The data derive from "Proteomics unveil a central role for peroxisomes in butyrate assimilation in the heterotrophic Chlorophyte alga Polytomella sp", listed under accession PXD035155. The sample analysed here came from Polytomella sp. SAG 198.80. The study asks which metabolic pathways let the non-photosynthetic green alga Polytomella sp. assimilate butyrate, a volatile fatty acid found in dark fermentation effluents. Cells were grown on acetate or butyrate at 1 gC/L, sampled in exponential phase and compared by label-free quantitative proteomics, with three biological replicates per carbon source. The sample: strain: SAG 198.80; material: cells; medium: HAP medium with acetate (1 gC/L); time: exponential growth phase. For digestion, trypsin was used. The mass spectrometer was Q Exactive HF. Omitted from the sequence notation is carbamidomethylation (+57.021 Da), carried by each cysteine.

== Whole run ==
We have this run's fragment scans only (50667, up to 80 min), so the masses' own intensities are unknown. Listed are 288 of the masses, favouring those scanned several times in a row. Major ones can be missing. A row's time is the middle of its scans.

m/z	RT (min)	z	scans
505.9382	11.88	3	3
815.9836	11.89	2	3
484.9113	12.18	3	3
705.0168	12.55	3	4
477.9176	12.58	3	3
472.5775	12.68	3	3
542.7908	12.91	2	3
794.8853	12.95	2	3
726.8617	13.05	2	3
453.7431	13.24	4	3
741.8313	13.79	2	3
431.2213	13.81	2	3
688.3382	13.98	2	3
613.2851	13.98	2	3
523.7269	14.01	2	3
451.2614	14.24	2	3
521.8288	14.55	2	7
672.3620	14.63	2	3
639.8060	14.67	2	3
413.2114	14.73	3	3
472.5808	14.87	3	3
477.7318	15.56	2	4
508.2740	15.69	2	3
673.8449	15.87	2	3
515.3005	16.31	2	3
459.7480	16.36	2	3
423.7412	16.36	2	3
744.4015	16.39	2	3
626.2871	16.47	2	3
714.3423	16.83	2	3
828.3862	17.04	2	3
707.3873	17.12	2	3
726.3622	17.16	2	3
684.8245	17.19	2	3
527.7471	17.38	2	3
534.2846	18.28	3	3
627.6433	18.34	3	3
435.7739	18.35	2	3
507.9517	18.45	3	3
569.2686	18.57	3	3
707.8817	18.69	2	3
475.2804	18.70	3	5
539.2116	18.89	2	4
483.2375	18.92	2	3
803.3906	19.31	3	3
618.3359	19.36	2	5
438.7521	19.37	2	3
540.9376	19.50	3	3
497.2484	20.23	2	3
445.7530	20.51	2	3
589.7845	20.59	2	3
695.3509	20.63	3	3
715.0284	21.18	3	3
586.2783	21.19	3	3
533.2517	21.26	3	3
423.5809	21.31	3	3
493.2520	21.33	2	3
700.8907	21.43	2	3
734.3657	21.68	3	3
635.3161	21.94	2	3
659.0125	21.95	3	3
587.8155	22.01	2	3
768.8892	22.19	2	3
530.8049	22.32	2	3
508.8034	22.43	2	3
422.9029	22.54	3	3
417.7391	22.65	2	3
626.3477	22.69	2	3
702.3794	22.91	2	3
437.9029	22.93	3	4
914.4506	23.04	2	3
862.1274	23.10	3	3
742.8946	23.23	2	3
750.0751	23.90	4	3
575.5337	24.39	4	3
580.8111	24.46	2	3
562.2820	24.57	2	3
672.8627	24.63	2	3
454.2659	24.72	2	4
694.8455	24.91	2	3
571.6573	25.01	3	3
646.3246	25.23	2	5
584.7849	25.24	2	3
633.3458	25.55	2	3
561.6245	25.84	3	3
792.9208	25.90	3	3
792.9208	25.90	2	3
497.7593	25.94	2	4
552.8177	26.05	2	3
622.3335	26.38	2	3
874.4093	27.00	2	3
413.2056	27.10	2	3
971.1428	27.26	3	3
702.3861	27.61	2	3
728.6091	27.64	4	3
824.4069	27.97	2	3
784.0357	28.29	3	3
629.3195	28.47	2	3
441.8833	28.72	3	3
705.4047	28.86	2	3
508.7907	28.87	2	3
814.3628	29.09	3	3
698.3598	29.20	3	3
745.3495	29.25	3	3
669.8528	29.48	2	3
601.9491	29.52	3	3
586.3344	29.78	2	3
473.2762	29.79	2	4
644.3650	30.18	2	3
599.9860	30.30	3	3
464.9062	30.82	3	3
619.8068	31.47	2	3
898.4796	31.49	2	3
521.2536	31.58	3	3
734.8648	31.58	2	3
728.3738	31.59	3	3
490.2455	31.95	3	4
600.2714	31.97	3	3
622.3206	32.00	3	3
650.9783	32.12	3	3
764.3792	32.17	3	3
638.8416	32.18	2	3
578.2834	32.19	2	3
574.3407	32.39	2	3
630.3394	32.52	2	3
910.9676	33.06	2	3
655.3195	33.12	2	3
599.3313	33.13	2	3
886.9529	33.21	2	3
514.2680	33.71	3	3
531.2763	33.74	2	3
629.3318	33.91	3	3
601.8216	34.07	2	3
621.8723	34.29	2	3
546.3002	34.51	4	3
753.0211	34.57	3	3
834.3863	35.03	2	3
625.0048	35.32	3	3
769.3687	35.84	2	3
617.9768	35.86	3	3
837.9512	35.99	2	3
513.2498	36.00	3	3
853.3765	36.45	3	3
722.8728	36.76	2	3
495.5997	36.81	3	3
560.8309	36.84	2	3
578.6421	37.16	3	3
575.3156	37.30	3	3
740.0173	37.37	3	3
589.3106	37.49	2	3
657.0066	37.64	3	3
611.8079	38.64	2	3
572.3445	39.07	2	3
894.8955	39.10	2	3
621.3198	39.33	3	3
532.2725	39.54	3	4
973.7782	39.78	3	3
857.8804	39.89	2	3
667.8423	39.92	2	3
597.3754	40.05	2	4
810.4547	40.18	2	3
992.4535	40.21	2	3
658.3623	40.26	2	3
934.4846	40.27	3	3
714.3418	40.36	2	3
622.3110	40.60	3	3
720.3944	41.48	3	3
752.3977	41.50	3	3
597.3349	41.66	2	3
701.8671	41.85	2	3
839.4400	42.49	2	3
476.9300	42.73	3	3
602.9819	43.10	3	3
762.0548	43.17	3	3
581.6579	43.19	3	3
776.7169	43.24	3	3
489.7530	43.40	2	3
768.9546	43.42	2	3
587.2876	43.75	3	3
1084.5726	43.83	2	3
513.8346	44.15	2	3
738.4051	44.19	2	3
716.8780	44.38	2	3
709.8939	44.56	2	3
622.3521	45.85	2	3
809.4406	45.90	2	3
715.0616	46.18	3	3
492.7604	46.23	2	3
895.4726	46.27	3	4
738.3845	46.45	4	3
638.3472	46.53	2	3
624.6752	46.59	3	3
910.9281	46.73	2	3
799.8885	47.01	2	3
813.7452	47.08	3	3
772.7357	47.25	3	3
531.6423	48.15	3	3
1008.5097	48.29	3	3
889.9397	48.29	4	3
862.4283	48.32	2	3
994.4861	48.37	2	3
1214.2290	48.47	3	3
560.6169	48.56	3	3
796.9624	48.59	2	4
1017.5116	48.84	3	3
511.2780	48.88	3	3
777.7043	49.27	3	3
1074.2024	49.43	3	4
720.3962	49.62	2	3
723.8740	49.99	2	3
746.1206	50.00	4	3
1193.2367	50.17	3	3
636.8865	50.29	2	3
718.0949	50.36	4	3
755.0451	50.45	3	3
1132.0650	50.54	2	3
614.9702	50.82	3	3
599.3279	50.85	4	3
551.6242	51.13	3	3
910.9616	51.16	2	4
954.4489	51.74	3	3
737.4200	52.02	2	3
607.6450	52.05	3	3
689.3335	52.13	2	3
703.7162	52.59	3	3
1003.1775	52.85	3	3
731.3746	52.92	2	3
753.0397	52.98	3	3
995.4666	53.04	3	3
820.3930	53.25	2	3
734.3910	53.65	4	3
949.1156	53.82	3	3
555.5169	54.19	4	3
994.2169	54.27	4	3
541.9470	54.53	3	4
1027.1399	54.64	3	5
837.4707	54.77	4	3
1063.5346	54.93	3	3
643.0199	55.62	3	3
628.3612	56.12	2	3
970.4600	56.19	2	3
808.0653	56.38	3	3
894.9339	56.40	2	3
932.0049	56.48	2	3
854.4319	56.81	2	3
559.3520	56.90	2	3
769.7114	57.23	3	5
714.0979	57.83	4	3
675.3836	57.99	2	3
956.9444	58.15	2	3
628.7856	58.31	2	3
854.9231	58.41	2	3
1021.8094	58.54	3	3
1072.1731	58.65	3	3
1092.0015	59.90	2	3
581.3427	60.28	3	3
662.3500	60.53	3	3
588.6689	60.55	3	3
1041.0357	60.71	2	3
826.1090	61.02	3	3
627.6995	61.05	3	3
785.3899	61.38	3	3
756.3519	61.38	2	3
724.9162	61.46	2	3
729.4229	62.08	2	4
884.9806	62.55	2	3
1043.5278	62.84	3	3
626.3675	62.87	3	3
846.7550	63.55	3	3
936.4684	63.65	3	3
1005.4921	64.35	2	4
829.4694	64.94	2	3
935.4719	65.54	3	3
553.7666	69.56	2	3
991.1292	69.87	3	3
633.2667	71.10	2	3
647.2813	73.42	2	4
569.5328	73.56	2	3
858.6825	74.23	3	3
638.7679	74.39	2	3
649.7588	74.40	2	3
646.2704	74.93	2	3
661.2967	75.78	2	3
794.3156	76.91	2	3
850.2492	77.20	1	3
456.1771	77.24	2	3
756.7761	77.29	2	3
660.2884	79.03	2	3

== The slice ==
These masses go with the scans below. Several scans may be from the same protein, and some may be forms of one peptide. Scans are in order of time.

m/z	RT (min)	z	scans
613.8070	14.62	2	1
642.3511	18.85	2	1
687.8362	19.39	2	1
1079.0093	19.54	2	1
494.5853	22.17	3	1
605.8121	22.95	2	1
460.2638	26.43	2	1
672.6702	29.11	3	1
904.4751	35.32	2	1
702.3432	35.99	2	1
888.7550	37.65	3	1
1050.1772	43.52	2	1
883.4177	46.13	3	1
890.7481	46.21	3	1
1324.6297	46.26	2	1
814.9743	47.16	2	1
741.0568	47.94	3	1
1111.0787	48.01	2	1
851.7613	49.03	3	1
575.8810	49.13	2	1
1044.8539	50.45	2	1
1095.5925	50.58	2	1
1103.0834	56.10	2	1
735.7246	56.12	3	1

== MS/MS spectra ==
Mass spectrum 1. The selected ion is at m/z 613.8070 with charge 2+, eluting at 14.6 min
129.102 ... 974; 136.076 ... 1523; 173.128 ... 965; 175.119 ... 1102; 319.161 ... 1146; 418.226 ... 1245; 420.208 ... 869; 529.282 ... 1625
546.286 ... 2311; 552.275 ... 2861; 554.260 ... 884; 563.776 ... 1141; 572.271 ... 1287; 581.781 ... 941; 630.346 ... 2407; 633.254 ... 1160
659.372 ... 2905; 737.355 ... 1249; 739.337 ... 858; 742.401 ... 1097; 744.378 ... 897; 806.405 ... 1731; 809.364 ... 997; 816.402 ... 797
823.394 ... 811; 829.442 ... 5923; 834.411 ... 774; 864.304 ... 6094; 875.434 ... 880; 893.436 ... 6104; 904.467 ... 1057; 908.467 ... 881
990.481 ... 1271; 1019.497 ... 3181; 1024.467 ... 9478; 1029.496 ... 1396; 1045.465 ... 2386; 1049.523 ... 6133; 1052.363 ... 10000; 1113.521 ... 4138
Peak annotations:
129.102,y1-H2O
136.076,immonium Y
418.226,y4
546.286,y5
659.372,y6
742.401,y7-CH4SO
806.405,y7
829.442,y8-CH4SO
875.434,y8-H2O
893.436,y8
1049.523,y10-CH4SO
1113.521,y10
Candidate: IGYSM[Oxidation]IQAAEK
Reliability: 99%
Source protein: Cysteine synthase (A6XGU9, Polytomella parva)

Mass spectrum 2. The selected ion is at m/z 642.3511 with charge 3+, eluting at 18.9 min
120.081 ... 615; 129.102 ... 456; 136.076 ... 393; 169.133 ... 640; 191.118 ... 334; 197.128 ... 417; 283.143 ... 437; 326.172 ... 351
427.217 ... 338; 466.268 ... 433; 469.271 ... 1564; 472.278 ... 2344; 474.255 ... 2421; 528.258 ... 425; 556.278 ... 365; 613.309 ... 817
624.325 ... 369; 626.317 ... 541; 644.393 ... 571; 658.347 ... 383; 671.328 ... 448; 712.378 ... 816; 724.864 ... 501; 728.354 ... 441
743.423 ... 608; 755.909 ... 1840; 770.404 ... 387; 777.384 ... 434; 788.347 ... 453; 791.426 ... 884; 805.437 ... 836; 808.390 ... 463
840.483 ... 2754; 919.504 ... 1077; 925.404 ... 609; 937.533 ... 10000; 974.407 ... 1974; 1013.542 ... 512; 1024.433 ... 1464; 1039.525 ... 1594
Peak annotations:
120.081,immonium F
129.102,y1-H2O
169.133,internal-PV-CO
191.118,a2
197.128,internal-PV
326.172,internal-PVE
427.217,internal-PVTE
466.268,internal-PPGTI
469.271,y9^2
472.278,y4
728.354,b7-H2O
743.423,y7
755.909,y14^2
805.437,y15^2
840.483,y8
937.533,y9
Candidate: FAPVTETNKPPGTIPVEK
Reliability: 90%
Source protein: Uncharacterized protein (PPAR00522_LOCUS5782, A0A7S0UQT8, Polytomella parva)

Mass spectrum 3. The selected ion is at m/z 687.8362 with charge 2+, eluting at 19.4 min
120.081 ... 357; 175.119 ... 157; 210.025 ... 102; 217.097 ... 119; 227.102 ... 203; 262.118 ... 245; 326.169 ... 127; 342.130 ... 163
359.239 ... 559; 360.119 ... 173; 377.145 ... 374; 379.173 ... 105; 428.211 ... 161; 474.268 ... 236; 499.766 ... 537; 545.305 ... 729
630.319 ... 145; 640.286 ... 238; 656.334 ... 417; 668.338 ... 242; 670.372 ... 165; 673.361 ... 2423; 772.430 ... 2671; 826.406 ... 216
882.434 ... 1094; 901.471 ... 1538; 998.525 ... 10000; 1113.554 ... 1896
Peak annotations: no assignments
Candidate: no peptide assigned

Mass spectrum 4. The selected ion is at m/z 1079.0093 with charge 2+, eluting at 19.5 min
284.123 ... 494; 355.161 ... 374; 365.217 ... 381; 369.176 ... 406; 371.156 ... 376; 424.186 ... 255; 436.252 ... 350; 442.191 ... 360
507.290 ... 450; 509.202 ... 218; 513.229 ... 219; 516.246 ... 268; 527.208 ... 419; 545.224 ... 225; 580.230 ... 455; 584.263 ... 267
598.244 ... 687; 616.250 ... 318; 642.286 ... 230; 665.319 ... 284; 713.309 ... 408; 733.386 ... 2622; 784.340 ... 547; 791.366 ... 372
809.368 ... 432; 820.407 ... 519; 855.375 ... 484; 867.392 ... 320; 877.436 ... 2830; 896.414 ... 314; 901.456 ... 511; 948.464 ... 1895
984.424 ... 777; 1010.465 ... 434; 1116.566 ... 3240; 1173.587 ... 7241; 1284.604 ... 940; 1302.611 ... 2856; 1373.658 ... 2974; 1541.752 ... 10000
Peak annotations:
284.123,internal-PAD
355.161,b4
365.217,y3
369.176,internal-PAAE
371.156,internal-PADS
424.186,b5-H2O
436.252,y4
442.191,b5
507.290,y5
516.246,internal-PEAAF
598.244,b7-H2O
616.250,b7
713.309,b8
733.386,y7
784.340,b9
820.407,y8
855.375,b10
877.436,y9
948.464,y10
984.424,b11
1116.566,y12
1173.587,y13
1284.604,y14-H2O
1302.611,y14
1373.658,y15
1541.752,y17
Candidate: APADSSSPAAEGPAAGSPEAAFAK
Reliability: 99%
Source protein: tRNA-binding domain-containing protein (PPAR00522_LOCUS13356, A0A7S0YII0, Polytomella parva)

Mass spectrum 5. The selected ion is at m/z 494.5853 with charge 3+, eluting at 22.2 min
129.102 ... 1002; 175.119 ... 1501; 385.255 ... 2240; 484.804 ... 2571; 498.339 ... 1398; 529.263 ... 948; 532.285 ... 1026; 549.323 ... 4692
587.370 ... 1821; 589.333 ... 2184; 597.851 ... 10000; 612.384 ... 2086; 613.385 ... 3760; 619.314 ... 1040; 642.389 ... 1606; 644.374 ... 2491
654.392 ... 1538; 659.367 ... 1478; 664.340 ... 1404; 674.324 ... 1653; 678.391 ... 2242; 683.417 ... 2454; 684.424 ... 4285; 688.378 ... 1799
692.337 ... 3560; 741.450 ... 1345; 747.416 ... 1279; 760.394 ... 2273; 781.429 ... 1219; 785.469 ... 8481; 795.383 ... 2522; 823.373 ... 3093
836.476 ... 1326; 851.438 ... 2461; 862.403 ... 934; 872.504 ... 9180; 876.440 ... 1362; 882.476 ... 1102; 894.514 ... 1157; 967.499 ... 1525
Peak annotations:
129.102,y1-H2O
529.263,y5-NH3
659.367,y6
664.340,a6
674.324,b6-H2O
692.337,b6
795.383,a7
823.373,b7
Candidate: DRIGYSMIQAAEK
Reliability: 60%
Lower-ranked matches: anything else 40%
Source protein: Cysteine synthase (A6XGU9, Polytomella parva), if the peptide is right

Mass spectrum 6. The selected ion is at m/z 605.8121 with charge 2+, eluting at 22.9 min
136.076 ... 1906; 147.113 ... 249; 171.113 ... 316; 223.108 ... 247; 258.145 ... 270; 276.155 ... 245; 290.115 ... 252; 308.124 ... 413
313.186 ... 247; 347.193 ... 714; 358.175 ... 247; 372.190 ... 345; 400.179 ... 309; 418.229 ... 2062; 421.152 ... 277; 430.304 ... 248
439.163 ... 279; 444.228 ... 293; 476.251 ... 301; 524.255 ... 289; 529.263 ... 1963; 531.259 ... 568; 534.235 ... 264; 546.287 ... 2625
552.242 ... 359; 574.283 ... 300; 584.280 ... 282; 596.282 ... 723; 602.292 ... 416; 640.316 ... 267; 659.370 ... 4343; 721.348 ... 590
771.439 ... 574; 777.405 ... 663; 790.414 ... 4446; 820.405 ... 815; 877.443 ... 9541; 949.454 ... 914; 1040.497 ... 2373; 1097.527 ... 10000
Relative to scan 1, the neutral mass is about 15.99 Da lighter. Recurring here: that scan's y4, y5 and y6. Shifted by that mass: that scan's y7 to 790.414, y8 to 877.443, y10 to 1097.527.
Peak annotations:
136.076,immonium Y
147.113,y1
171.113,b2
258.145,y2-H2O
276.155,y2
290.115,internal-GYS-H2O
308.124,internal-GYS
313.186,internal-IQA
347.193,y3
400.179,internal-QAAE
418.229,y4
439.163,internal-GYSM
444.228,internal-MIQA
524.255,a5
529.263,y5-NH3
534.235,b5-H2O
546.287,y5
552.242,b5
659.370,y6
790.414,y7
877.443,y8
1040.497,y9
1097.527,y10
Candidate: IGYSMIQAAEK
Reliability: 99%
Source protein: Cysteine synthase (A6XGU9, Polytomella parva)

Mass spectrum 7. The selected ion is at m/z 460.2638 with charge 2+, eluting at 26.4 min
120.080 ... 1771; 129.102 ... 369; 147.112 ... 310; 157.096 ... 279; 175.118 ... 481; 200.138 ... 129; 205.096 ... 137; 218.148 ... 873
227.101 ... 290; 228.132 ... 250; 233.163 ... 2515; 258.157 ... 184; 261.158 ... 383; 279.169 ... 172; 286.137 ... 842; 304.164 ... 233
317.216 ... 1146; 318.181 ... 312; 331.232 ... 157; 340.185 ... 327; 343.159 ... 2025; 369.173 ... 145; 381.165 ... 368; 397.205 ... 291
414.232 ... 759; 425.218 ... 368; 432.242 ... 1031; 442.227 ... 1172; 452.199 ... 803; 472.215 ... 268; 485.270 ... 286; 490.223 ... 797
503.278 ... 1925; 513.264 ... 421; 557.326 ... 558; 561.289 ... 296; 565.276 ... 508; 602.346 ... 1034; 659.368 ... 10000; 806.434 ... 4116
Peak annotations: no assignments
Candidate: unidentified

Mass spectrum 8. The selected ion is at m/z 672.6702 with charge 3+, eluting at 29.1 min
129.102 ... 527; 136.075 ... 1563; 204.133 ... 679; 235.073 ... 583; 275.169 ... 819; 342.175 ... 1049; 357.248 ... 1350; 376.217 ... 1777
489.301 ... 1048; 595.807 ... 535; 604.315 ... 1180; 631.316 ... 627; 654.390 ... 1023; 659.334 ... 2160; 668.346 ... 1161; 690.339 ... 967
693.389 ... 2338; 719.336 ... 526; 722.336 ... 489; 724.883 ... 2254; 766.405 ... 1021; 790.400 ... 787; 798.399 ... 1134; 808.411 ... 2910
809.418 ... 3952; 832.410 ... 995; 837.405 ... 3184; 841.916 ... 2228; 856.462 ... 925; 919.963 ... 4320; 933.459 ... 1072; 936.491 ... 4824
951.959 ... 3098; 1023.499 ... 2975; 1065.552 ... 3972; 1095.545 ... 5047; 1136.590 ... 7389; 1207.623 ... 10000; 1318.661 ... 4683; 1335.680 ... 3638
Peak annotations:
129.102,y1-H2O
136.075,immonium Y
204.133,y2
235.073,internal-SM[Oxidation]
275.169,y3
376.217,y4
489.301,y5
595.807,y12-NH3^2
604.315,y12^2
659.334,y13-H2O^2
668.346,y13^2
693.389,y7
724.883,y14^2
766.405,y15-CH4SO^2
790.400,y8-H2O
798.399,y15^2
808.411,y8
841.916,y16^2
919.963,y18-CH4SO^2
951.959,y18^2
1065.552,y10
1136.590,y11
1207.623,y12
1318.661,y13-NH3
1335.680,y13
Candidate: IGYSM[Oxidation]IQAAEKDGFITAGK
Reliability: 99%
Source protein: Cysteine synthase (A6XGU9, Polytomella parva)

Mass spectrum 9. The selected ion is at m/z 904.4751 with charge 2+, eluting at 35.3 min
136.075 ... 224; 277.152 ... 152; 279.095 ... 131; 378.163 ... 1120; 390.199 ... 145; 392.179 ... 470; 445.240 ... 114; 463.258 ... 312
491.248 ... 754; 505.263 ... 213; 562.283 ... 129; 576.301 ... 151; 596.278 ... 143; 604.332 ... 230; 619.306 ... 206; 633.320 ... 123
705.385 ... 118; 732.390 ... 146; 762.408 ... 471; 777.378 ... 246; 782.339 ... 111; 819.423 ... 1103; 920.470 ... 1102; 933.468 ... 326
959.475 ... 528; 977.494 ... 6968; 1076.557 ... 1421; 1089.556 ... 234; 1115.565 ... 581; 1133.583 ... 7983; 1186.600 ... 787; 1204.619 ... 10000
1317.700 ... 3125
Peak annotations:
136.075,immonium Y
277.152,internal-YL
279.095,internal-DY
378.163,b3
392.179,internal-DYL
491.248,b4
505.263,internal-DYLI
604.332,b5
705.385,y7
732.390,b7
762.408,y8
819.423,y9
920.470,y10
959.475,y11-H2O
977.494,y11
1076.557,y12
1115.565,y13-H2O
1133.583,y13
1186.600,b13-H2O
1204.619,b13
1317.700,b14
Candidate: VDYLIAGVGTGGTITGTGR
Reliability: 99%
Source protein: Cysteine synthase (A6XGU9, Polytomella parva)

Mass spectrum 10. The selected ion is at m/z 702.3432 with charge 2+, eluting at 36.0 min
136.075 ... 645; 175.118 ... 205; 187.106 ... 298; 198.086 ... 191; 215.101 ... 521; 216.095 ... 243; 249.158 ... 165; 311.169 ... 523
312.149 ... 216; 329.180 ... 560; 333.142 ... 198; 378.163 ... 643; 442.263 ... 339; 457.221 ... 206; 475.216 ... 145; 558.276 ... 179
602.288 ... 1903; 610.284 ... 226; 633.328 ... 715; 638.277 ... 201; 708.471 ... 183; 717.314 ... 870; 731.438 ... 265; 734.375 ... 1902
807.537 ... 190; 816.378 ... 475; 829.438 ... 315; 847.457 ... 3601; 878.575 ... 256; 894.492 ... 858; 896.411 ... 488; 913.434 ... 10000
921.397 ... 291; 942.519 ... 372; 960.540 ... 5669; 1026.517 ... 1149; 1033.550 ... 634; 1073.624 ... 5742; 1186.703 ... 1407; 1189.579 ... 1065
Peak annotations:
136.075,immonium Y
175.118,y1
187.106,a2
215.101,b2
378.163,b3
457.221,y7^2
475.216,internal-PVDY
602.288,y4
638.277,internal-PVDYY
717.314,y5
816.378,y6
896.411,y7-NH3
913.434,y7
1026.517,y8
1189.579,y9
Candidate: DVYIPVDYYTR
Reliability: 99%
Source protein: RRM domain-containing protein (PPAR00522_LOCUS6060, A0A7S0UWD7, Polytomella parva)
Another precursor seems to contribute: NTIIILTSNLGSR [z=2] - b2 216.095, b3 329.180, b4 442.263, y6 633.328, y7 734.375, y8 847.457, y9 960.540, y10 1073.624, y11 1186.703

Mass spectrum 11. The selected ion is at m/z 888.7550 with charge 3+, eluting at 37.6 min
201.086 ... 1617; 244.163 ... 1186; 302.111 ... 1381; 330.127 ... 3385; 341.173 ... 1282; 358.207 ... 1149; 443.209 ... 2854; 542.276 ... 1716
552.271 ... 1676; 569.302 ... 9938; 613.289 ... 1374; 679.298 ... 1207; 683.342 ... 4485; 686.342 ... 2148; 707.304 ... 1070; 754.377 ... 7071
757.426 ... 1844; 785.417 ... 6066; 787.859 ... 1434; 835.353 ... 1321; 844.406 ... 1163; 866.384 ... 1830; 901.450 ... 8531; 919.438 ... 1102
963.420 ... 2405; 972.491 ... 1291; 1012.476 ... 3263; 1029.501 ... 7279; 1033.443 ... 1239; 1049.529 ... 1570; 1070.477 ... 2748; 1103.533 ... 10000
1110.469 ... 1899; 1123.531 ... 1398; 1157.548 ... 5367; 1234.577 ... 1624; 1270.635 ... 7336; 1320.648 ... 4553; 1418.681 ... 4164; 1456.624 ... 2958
Peak annotations:
201.086,b2
244.163,y2
330.127,b3
341.173,y3-NH3
358.207,y3
443.209,b4
542.276,b5
552.271,y5-NH3
569.302,y5
683.342,y6
707.304,internal-PDAYM[Oxidation]L
754.377,y7
901.450,y8
1012.476,y9-NH3
1029.501,y9
1157.548,y10
1270.635,y11
Candidate: AEELVASTPDAYM[Oxidation]LQQFANPNNPK
Reliability: 99%
Source protein: Cysteine synthase (A6XGU9, Polytomella parva)

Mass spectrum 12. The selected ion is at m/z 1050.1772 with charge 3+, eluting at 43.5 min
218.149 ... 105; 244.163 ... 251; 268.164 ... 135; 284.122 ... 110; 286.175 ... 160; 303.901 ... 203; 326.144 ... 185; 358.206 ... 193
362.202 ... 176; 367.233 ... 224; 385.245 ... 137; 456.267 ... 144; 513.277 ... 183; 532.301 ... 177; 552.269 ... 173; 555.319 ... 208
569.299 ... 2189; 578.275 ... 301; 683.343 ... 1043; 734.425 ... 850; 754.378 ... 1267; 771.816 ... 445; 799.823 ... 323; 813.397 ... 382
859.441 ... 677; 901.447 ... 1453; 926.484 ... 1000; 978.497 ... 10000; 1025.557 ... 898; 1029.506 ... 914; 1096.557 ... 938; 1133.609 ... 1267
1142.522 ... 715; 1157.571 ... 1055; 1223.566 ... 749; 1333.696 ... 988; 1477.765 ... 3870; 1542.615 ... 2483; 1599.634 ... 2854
Peak annotations:
244.163,y2
284.122,internal-PDA
326.144,internal-NPN
358.206,y3
513.277,b10^2
552.269,y5-NH3
555.319,b6
569.299,y5
683.343,y6
754.378,y7
813.397,b8
901.447,y8
926.484,b9
1025.557,b10
1029.506,y9
1157.571,y10
1223.566,y22-H2O^2
Candidate: GAVQKAEELVASTPDAYM[Oxidation]LQQFANPNNPK selected as M+1
Reliability: 85%
Lower-ranked matches: anything else 15%
Source protein: Cysteine synthase (A6XGU9, Polytomella parva)

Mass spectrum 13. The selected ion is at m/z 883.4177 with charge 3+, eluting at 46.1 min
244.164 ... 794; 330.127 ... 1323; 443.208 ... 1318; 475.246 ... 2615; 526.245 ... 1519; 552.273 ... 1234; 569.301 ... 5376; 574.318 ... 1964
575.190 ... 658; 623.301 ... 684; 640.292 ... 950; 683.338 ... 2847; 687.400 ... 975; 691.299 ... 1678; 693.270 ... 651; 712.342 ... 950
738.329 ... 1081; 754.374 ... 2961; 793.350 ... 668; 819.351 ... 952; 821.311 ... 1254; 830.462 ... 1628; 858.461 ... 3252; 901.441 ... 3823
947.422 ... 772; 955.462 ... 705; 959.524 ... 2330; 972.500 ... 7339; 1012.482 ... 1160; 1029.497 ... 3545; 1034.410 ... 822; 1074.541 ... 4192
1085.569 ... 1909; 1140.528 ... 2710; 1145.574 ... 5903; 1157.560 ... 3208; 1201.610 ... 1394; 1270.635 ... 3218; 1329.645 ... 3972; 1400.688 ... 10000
Relative to scan 11, the neutral mass is about 16.01 Da lighter. The peaks in common include scan 11's y2, y5, y6, y7, y8, y9, y10 and y11.
Peak annotations:
244.164,y2
330.127,b3
443.208,b4
552.273,y5-NH3
569.301,y5
683.338,y6
691.299,internal-PDAYML
754.374,y7
901.441,y8
1012.482,y9-NH3
1029.497,y9
1140.528,y10-NH3
1157.560,y10
1270.635,y11
Candidate: AEELVASTPDAYMLQQFANPNNPK
Reliability: 90%
Source protein: Cysteine synthase (A6XGU9, Polytomella parva)

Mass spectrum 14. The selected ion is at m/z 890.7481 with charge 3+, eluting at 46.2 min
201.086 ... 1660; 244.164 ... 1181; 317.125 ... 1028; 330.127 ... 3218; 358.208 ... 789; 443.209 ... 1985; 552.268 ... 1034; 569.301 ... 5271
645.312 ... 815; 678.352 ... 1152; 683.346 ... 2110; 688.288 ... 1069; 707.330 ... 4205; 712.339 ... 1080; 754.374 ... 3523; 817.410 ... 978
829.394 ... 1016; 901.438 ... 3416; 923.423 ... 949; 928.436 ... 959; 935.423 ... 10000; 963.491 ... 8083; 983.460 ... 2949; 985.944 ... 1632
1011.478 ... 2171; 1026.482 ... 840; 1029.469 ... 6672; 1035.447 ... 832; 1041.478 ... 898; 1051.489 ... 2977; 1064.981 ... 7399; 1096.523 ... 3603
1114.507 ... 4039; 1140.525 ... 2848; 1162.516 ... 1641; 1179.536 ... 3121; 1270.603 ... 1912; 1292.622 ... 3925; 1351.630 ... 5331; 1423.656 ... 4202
Peak annotations: no assignments
Candidate: not identified

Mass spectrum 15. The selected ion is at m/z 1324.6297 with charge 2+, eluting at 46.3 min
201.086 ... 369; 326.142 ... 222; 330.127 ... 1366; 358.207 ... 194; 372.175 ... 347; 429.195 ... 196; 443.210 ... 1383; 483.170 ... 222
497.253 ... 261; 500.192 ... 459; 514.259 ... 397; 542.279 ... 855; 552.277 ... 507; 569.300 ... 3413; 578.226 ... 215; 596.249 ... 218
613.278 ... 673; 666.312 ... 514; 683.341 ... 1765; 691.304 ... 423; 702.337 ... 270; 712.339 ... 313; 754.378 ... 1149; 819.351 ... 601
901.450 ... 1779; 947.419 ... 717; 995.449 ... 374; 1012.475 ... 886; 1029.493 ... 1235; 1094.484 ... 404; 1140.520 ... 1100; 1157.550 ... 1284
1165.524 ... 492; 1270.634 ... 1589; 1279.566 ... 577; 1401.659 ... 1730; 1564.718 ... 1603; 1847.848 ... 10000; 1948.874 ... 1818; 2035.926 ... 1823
The same neutral mass as scan 13, in a different charge state and at about the same time. The peaks in common include scan 13's b4, y5, y6, y7, y8, y9, y10 and y11.
Peak annotations:
201.086,b2
326.142,internal-NPN
330.127,b3
358.207,y3
372.175,internal-EEL
443.210,b4
542.279,b5
552.277,y5-NH3
569.300,y5
578.226,internal-PDAYM
666.312,y6-NH3
683.341,y6
691.304,internal-PDAYML
754.378,y7
901.450,y8
995.449,b10-H2O
1012.475,y9-NH3
1029.493,y9
1140.520,y10-NH3
1157.550,y10
1270.634,y11
1401.659,y12
1564.718,y13
1847.848,y16
1948.874,b18-NH3
2035.926,y18
Candidate: AEELVASTPDAYMLQQFANPNNPK
Reliability: 99%
Source protein: Cysteine synthase (A6XGU9, Polytomella parva)

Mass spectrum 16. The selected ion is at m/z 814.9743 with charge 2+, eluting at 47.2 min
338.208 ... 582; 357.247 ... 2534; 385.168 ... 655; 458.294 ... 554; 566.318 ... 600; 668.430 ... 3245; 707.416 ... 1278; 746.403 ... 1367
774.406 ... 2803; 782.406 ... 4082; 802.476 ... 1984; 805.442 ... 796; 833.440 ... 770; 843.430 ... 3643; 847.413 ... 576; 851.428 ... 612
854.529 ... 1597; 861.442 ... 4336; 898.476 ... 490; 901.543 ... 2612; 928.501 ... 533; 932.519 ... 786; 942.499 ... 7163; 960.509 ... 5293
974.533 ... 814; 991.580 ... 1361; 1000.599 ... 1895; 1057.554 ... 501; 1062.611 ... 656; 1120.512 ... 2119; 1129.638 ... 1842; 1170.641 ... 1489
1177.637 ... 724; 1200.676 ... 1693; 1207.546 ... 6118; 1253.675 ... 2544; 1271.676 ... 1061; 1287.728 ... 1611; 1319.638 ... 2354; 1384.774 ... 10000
Peak annotations:
901.543,y8
928.501,b8
1129.638,y10
Candidate: TLERLDLSANKIQK
Reliability: 55%
Lower-ranked matches: anything else 45%
Source protein: Uncharacterized protein (PPAR00522_LOCUS3403, A0A7S0UR62, Polytomella parva), if the peptide is right

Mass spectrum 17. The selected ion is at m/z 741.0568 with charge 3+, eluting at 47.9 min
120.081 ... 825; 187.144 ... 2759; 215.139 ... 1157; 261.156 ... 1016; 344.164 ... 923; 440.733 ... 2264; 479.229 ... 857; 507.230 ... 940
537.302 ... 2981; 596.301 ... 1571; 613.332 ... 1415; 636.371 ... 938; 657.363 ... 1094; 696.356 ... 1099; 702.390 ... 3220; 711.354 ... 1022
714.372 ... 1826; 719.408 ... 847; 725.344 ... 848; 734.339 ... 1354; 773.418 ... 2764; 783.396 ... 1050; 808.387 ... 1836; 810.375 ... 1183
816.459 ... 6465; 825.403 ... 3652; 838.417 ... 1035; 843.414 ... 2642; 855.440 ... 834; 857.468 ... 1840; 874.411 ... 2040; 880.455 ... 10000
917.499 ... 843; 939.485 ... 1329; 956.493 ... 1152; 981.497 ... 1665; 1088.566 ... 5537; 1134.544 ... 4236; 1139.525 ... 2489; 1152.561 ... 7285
Peak annotations:
187.144,a2
215.139,b2
261.156,y2
344.164,internal-PM[Oxidation]V
440.733,y7^2
537.302,y4
596.301,b6-NH3
613.332,b6
636.371,y5
696.356,b7-H2O
714.372,b7
719.408,y6-CH4SO
783.396,y6
816.459,y7-CH4SO
825.403,b8-H2O
843.414,b8
880.455,y7
917.499,y8-CH4SO
939.485,b9-NH3
956.493,b9
981.497,y8
1088.566,y10-CH4SO
1134.544,y10-H2O
1152.561,y10
Candidate: TIANNVTELIGNTPM[Oxidation]VYLNK
Reliability: 98%
Source protein: Cysteine synthase (A6XGU9, Polytomella parva)

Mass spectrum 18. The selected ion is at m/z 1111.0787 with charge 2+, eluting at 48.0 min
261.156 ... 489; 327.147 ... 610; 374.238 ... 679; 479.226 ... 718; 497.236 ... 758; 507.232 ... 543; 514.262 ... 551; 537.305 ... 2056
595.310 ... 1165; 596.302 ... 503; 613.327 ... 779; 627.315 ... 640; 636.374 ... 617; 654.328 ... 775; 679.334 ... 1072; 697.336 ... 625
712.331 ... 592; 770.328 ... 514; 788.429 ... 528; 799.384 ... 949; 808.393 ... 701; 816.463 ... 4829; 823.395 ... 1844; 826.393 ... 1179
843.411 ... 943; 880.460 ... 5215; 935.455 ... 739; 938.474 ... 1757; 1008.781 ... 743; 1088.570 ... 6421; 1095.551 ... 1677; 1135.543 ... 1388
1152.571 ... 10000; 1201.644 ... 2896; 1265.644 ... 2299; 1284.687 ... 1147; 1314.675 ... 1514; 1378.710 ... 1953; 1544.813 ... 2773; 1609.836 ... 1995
The same neutral mass as scan 17, at another charge and at about the same time. The peaks in common include that scan's b6, b8, y2, y4, y5, y7 and y10.
Peak annotations:
261.156,y2
374.238,y3
497.236,b5-NH3
514.262,b5
537.305,y4
595.310,b6-H2O
596.302,b6-NH3
613.327,b6
636.374,y5
816.463,y7-CH4SO
826.393,b8-NH3
843.411,b8
880.460,y7
1088.570,y10-CH4SO
1095.551,y9
1135.543,y10-NH3
1152.571,y10
1265.644,y11
Candidate: TIANNVTELIGNTPM[Oxidation]VYLNK
Reliability: 95%
Source protein: Cysteine synthase (A6XGU9, Polytomella parva)

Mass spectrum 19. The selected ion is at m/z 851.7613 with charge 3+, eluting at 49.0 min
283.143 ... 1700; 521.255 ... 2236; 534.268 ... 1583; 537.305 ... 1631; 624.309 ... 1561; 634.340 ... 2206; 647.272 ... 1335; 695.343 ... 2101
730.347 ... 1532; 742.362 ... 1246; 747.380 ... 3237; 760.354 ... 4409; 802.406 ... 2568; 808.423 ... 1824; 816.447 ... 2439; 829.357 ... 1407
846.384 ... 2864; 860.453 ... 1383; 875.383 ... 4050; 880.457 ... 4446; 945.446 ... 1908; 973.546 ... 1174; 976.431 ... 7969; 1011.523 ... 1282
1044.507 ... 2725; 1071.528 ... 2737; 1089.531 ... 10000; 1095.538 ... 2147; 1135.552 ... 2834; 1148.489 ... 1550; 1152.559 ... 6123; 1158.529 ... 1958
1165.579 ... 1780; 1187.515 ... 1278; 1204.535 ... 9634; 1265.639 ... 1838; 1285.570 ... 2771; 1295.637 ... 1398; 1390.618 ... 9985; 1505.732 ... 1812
Compared with scan 17, the neutral mass is about 332.11 Da heavier. Recurring here: that scan's y4, y7 and y10. Moved by the same mass: that scan's b6 to 945.446 (b9 here).
Peak annotations:
537.305,y4
829.357,b8-NH3
846.384,b8
880.457,y7
945.446,b9
1095.538,y9
1135.552,y10-NH3
1152.559,y10
1158.529,b11-NH3
1265.639,y11
Candidate: ANM[Oxidation]TIANNVTELIGNTPM[Oxidation]VYLNK
Reliability: 90%
Source protein: Cysteine synthase (A6XGU9, Polytomella parva)

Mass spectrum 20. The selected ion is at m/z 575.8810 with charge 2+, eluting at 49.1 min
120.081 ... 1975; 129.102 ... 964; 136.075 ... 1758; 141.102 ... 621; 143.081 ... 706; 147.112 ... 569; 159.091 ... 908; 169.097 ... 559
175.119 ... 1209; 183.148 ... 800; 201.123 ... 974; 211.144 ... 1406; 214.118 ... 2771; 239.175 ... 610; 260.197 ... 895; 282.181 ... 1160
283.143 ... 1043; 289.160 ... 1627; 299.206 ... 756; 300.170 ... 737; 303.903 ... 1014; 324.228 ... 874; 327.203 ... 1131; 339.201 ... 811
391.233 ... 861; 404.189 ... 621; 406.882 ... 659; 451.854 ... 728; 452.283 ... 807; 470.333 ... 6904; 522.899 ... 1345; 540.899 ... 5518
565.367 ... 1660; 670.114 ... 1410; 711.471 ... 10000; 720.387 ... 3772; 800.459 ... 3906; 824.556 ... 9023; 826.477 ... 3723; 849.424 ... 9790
Peak annotations:
129.102,y1-H2O
143.081,b2
147.112,y1
214.118,b3
260.197,y2
282.181,internal-LAP
299.206,a4
324.228,internal-PIL
327.203,b4
339.201,internal-GLAP
470.333,y4
711.471,y7
824.556,y8
Candidate: AAALLGLAPILK
Reliability: 95%
Source protein: THO complex subunit 2 N-terminal domain-containing protein (PPAR00522_LOCUS4678, A0A7S0UST2, Polytomella parva)

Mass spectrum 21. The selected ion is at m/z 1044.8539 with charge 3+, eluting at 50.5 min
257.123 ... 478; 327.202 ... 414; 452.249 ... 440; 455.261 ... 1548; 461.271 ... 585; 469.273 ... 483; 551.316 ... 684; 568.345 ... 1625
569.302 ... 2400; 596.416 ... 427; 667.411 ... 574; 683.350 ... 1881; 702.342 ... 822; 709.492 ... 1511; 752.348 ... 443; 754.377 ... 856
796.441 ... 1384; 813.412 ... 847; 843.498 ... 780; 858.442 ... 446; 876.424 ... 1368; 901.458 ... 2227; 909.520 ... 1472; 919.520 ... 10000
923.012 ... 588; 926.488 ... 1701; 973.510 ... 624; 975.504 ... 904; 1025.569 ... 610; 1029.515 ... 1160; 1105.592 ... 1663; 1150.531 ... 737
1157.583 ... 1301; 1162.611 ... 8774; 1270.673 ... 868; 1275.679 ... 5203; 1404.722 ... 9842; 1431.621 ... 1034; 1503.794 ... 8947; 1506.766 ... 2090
Peak annotations:
569.302,y5
683.350,y6
754.377,y7
813.412,b8
901.458,y8
926.488,b9
1025.569,b10
1029.515,y9
1157.583,y10
1270.673,y11
Candidate: GAVQKAEELVASTPDAYMLQQFANPNNPK selected as M+1
Reliability: 90%
Source protein: Cysteine synthase (A6XGU9, Polytomella parva)

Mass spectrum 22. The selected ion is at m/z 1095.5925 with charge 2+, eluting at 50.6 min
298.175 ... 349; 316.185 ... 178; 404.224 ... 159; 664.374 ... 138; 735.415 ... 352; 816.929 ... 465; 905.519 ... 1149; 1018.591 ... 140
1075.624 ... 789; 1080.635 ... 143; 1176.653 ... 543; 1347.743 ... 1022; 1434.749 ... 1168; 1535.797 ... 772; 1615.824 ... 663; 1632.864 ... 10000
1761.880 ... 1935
Peak annotations:
298.175,b3-H2O
316.185,b3
404.224,y4
664.374,y6
735.415,y7
816.929,y17^2
905.519,y9
1018.591,y10
1075.624,y11
1176.653,y12
1347.743,y14
1434.749,y15
1535.797,y16
1615.824,y17-NH3
1632.864,y17
1761.880,y18
Candidate: TTLIEPTSGNTGIGLAFIAASR
Reliability: 99%
Source protein: Cysteine synthase (A6XGU9, Polytomella parva)

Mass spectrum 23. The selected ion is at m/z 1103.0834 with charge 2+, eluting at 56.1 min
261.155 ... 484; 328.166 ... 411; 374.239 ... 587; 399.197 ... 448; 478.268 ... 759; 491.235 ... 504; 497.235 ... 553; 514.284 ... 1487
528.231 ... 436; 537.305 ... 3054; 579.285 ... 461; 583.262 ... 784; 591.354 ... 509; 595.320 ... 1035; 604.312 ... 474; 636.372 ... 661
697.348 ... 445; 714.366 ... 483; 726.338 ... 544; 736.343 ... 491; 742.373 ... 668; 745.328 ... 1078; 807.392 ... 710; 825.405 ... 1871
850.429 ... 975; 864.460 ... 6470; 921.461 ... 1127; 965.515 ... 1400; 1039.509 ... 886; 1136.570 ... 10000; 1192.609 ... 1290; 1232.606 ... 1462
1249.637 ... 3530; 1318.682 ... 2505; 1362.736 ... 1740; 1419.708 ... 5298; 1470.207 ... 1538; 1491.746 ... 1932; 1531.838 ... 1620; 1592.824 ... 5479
Relative to scan 18, the neutral mass is about 15.99 Da lighter. Shared peaks include that scan's y2, y3, y4 and y5. Moved by the same mass: scan 18's y7 to 864.460, y10 to 1136.570, y11 to 1249.637.
Peak annotations:
261.155,y2
328.166,internal-PMV
374.239,y3
399.197,internal-ANNV
497.235,b5-NH3
537.305,y4
595.320,b6-H2O
604.312,internal-PMVYL
636.372,y5
697.348,b7-NH3
714.366,b7
825.405,b8-H2O
864.460,y7
965.515,y8
1136.570,y10
1232.606,y11-NH3
1249.637,y11
1362.736,y12
1592.824,y14
Candidate: TIANNVTELIGNTPMVYLNK
Reliability: 99%
Source protein: Cysteine synthase (A6XGU9, Polytomella parva)

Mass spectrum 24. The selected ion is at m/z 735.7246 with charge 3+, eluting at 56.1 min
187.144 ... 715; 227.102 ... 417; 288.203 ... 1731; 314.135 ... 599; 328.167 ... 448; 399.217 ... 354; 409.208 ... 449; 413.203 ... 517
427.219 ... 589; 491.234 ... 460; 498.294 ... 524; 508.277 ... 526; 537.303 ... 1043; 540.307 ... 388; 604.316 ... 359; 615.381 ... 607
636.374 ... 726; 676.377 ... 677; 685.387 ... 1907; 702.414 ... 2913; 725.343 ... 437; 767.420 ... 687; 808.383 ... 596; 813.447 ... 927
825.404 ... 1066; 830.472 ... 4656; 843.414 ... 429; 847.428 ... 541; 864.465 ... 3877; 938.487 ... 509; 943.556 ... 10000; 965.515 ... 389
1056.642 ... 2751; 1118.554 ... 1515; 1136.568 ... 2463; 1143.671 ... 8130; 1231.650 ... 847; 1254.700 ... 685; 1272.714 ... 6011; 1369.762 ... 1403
Same neutral mass as scan 23, at another charge and at about the same time. Recurring here: that scan's y4, y5, y7, y8 and y10.
Peak annotations:
187.144,a2
328.167,internal-PMV
491.234,internal-PMVY
537.303,y4
604.316,internal-PMVYL
636.374,y5
767.420,y6
825.404,b8-H2O
843.414,b8
847.428,y7-NH3
864.465,y7
938.487,b9-H2O
965.515,y8
1118.554,y10-H2O
1136.568,y10
1231.650,y11-H2O
Candidate: TIANNVTELIGNTPMVYLNK
Reliability: 90%
Source protein: Cysteine synthase (A6XGU9, Polytomella parva)

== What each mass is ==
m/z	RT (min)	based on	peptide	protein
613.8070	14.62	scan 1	IGYSM[Oxidation]IQAAEK	Cysteine synthase (A6XGU9)
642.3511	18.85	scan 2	FAPVTETNKPPGTIPVEK	Uncharacterized protein (A0A7S0UQT8)
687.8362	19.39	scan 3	unassigned	-
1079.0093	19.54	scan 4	APADSSSPAAEGPAAGSPEAAFAK	tRNA-binding domain-containing protein (A0A7S0YII0)
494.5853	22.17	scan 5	DRIGYSMIQAAEK (uncertain)	Cysteine synthase (A6XGU9), if the peptide is right
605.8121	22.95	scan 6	IGYSMIQAAEK	Cysteine synthase (A6XGU9)
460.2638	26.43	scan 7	unassigned	-
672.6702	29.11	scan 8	IGYSM[Oxidation]IQAAEKDGFITAGK	Cysteine synthase (A6XGU9)
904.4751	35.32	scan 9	VDYLIAGVGTGGTITGTGR	Cysteine synthase (A6XGU9)
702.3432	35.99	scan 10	DVYIPVDYYTR	RRM domain-containing protein (A0A7S0UWD7)
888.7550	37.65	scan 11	AEELVASTPDAYM[Oxidation]LQQFANPNNPK	Cysteine synthase (A6XGU9)
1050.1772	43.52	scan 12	GAVQKAEELVASTPDAYM[Oxidation]LQQFANPNNPK selected as M+1	Cysteine synthase (A6XGU9)
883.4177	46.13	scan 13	AEELVASTPDAYMLQQFANPNNPK	Cysteine synthase (A6XGU9)
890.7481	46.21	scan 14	unassigned	-
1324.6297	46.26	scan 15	AEELVASTPDAYMLQQFANPNNPK	Cysteine synthase (A6XGU9)
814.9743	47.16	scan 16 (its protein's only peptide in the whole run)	TLERLDLSANKIQK (uncertain)	Uncharacterized protein (A0A7S0UR62), if the peptide is right (rests on one peptide)
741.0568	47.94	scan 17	TIANNVTELIGNTPM[Oxidation]VYLNK	Cysteine synthase (A6XGU9)
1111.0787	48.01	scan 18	TIANNVTELIGNTPM[Oxidation]VYLNK	Cysteine synthase (A6XGU9)
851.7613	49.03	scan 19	ANM[Oxidation]TIANNVTELIGNTPM[Oxidation]VYLNK	Cysteine synthase (A6XGU9)
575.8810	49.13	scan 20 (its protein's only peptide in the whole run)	AAALLGLAPILK	THO complex subunit 2 N-terminal domain-containing protein (A0A7S0UST2) (rests on one peptide)
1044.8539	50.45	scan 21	GAVQKAEELVASTPDAYMLQQFANPNNPK selected as M+1	Cysteine synthase (A6XGU9)
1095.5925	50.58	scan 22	TTLIEPTSGNTGIGLAFIAASR	Cysteine synthase (A6XGU9)
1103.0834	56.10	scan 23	TIANNVTELIGNTPMVYLNK	Cysteine synthase (A6XGU9)
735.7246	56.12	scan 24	TIANNVTELIGNTPMVYLNK	Cysteine synthase (A6XGU9)

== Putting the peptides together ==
- Scans 1, 6, 8, 9, 11, 12, 13, 15, 17, 18, 19, 21, 22, 23 and 24: 8 peptides of Cysteine synthase (A6XGU9, Polytomella parva). These scans cover residues 12-34, 60-100, 138-166 and 184-202 of its 203 residues. Scan 5 may belong here too.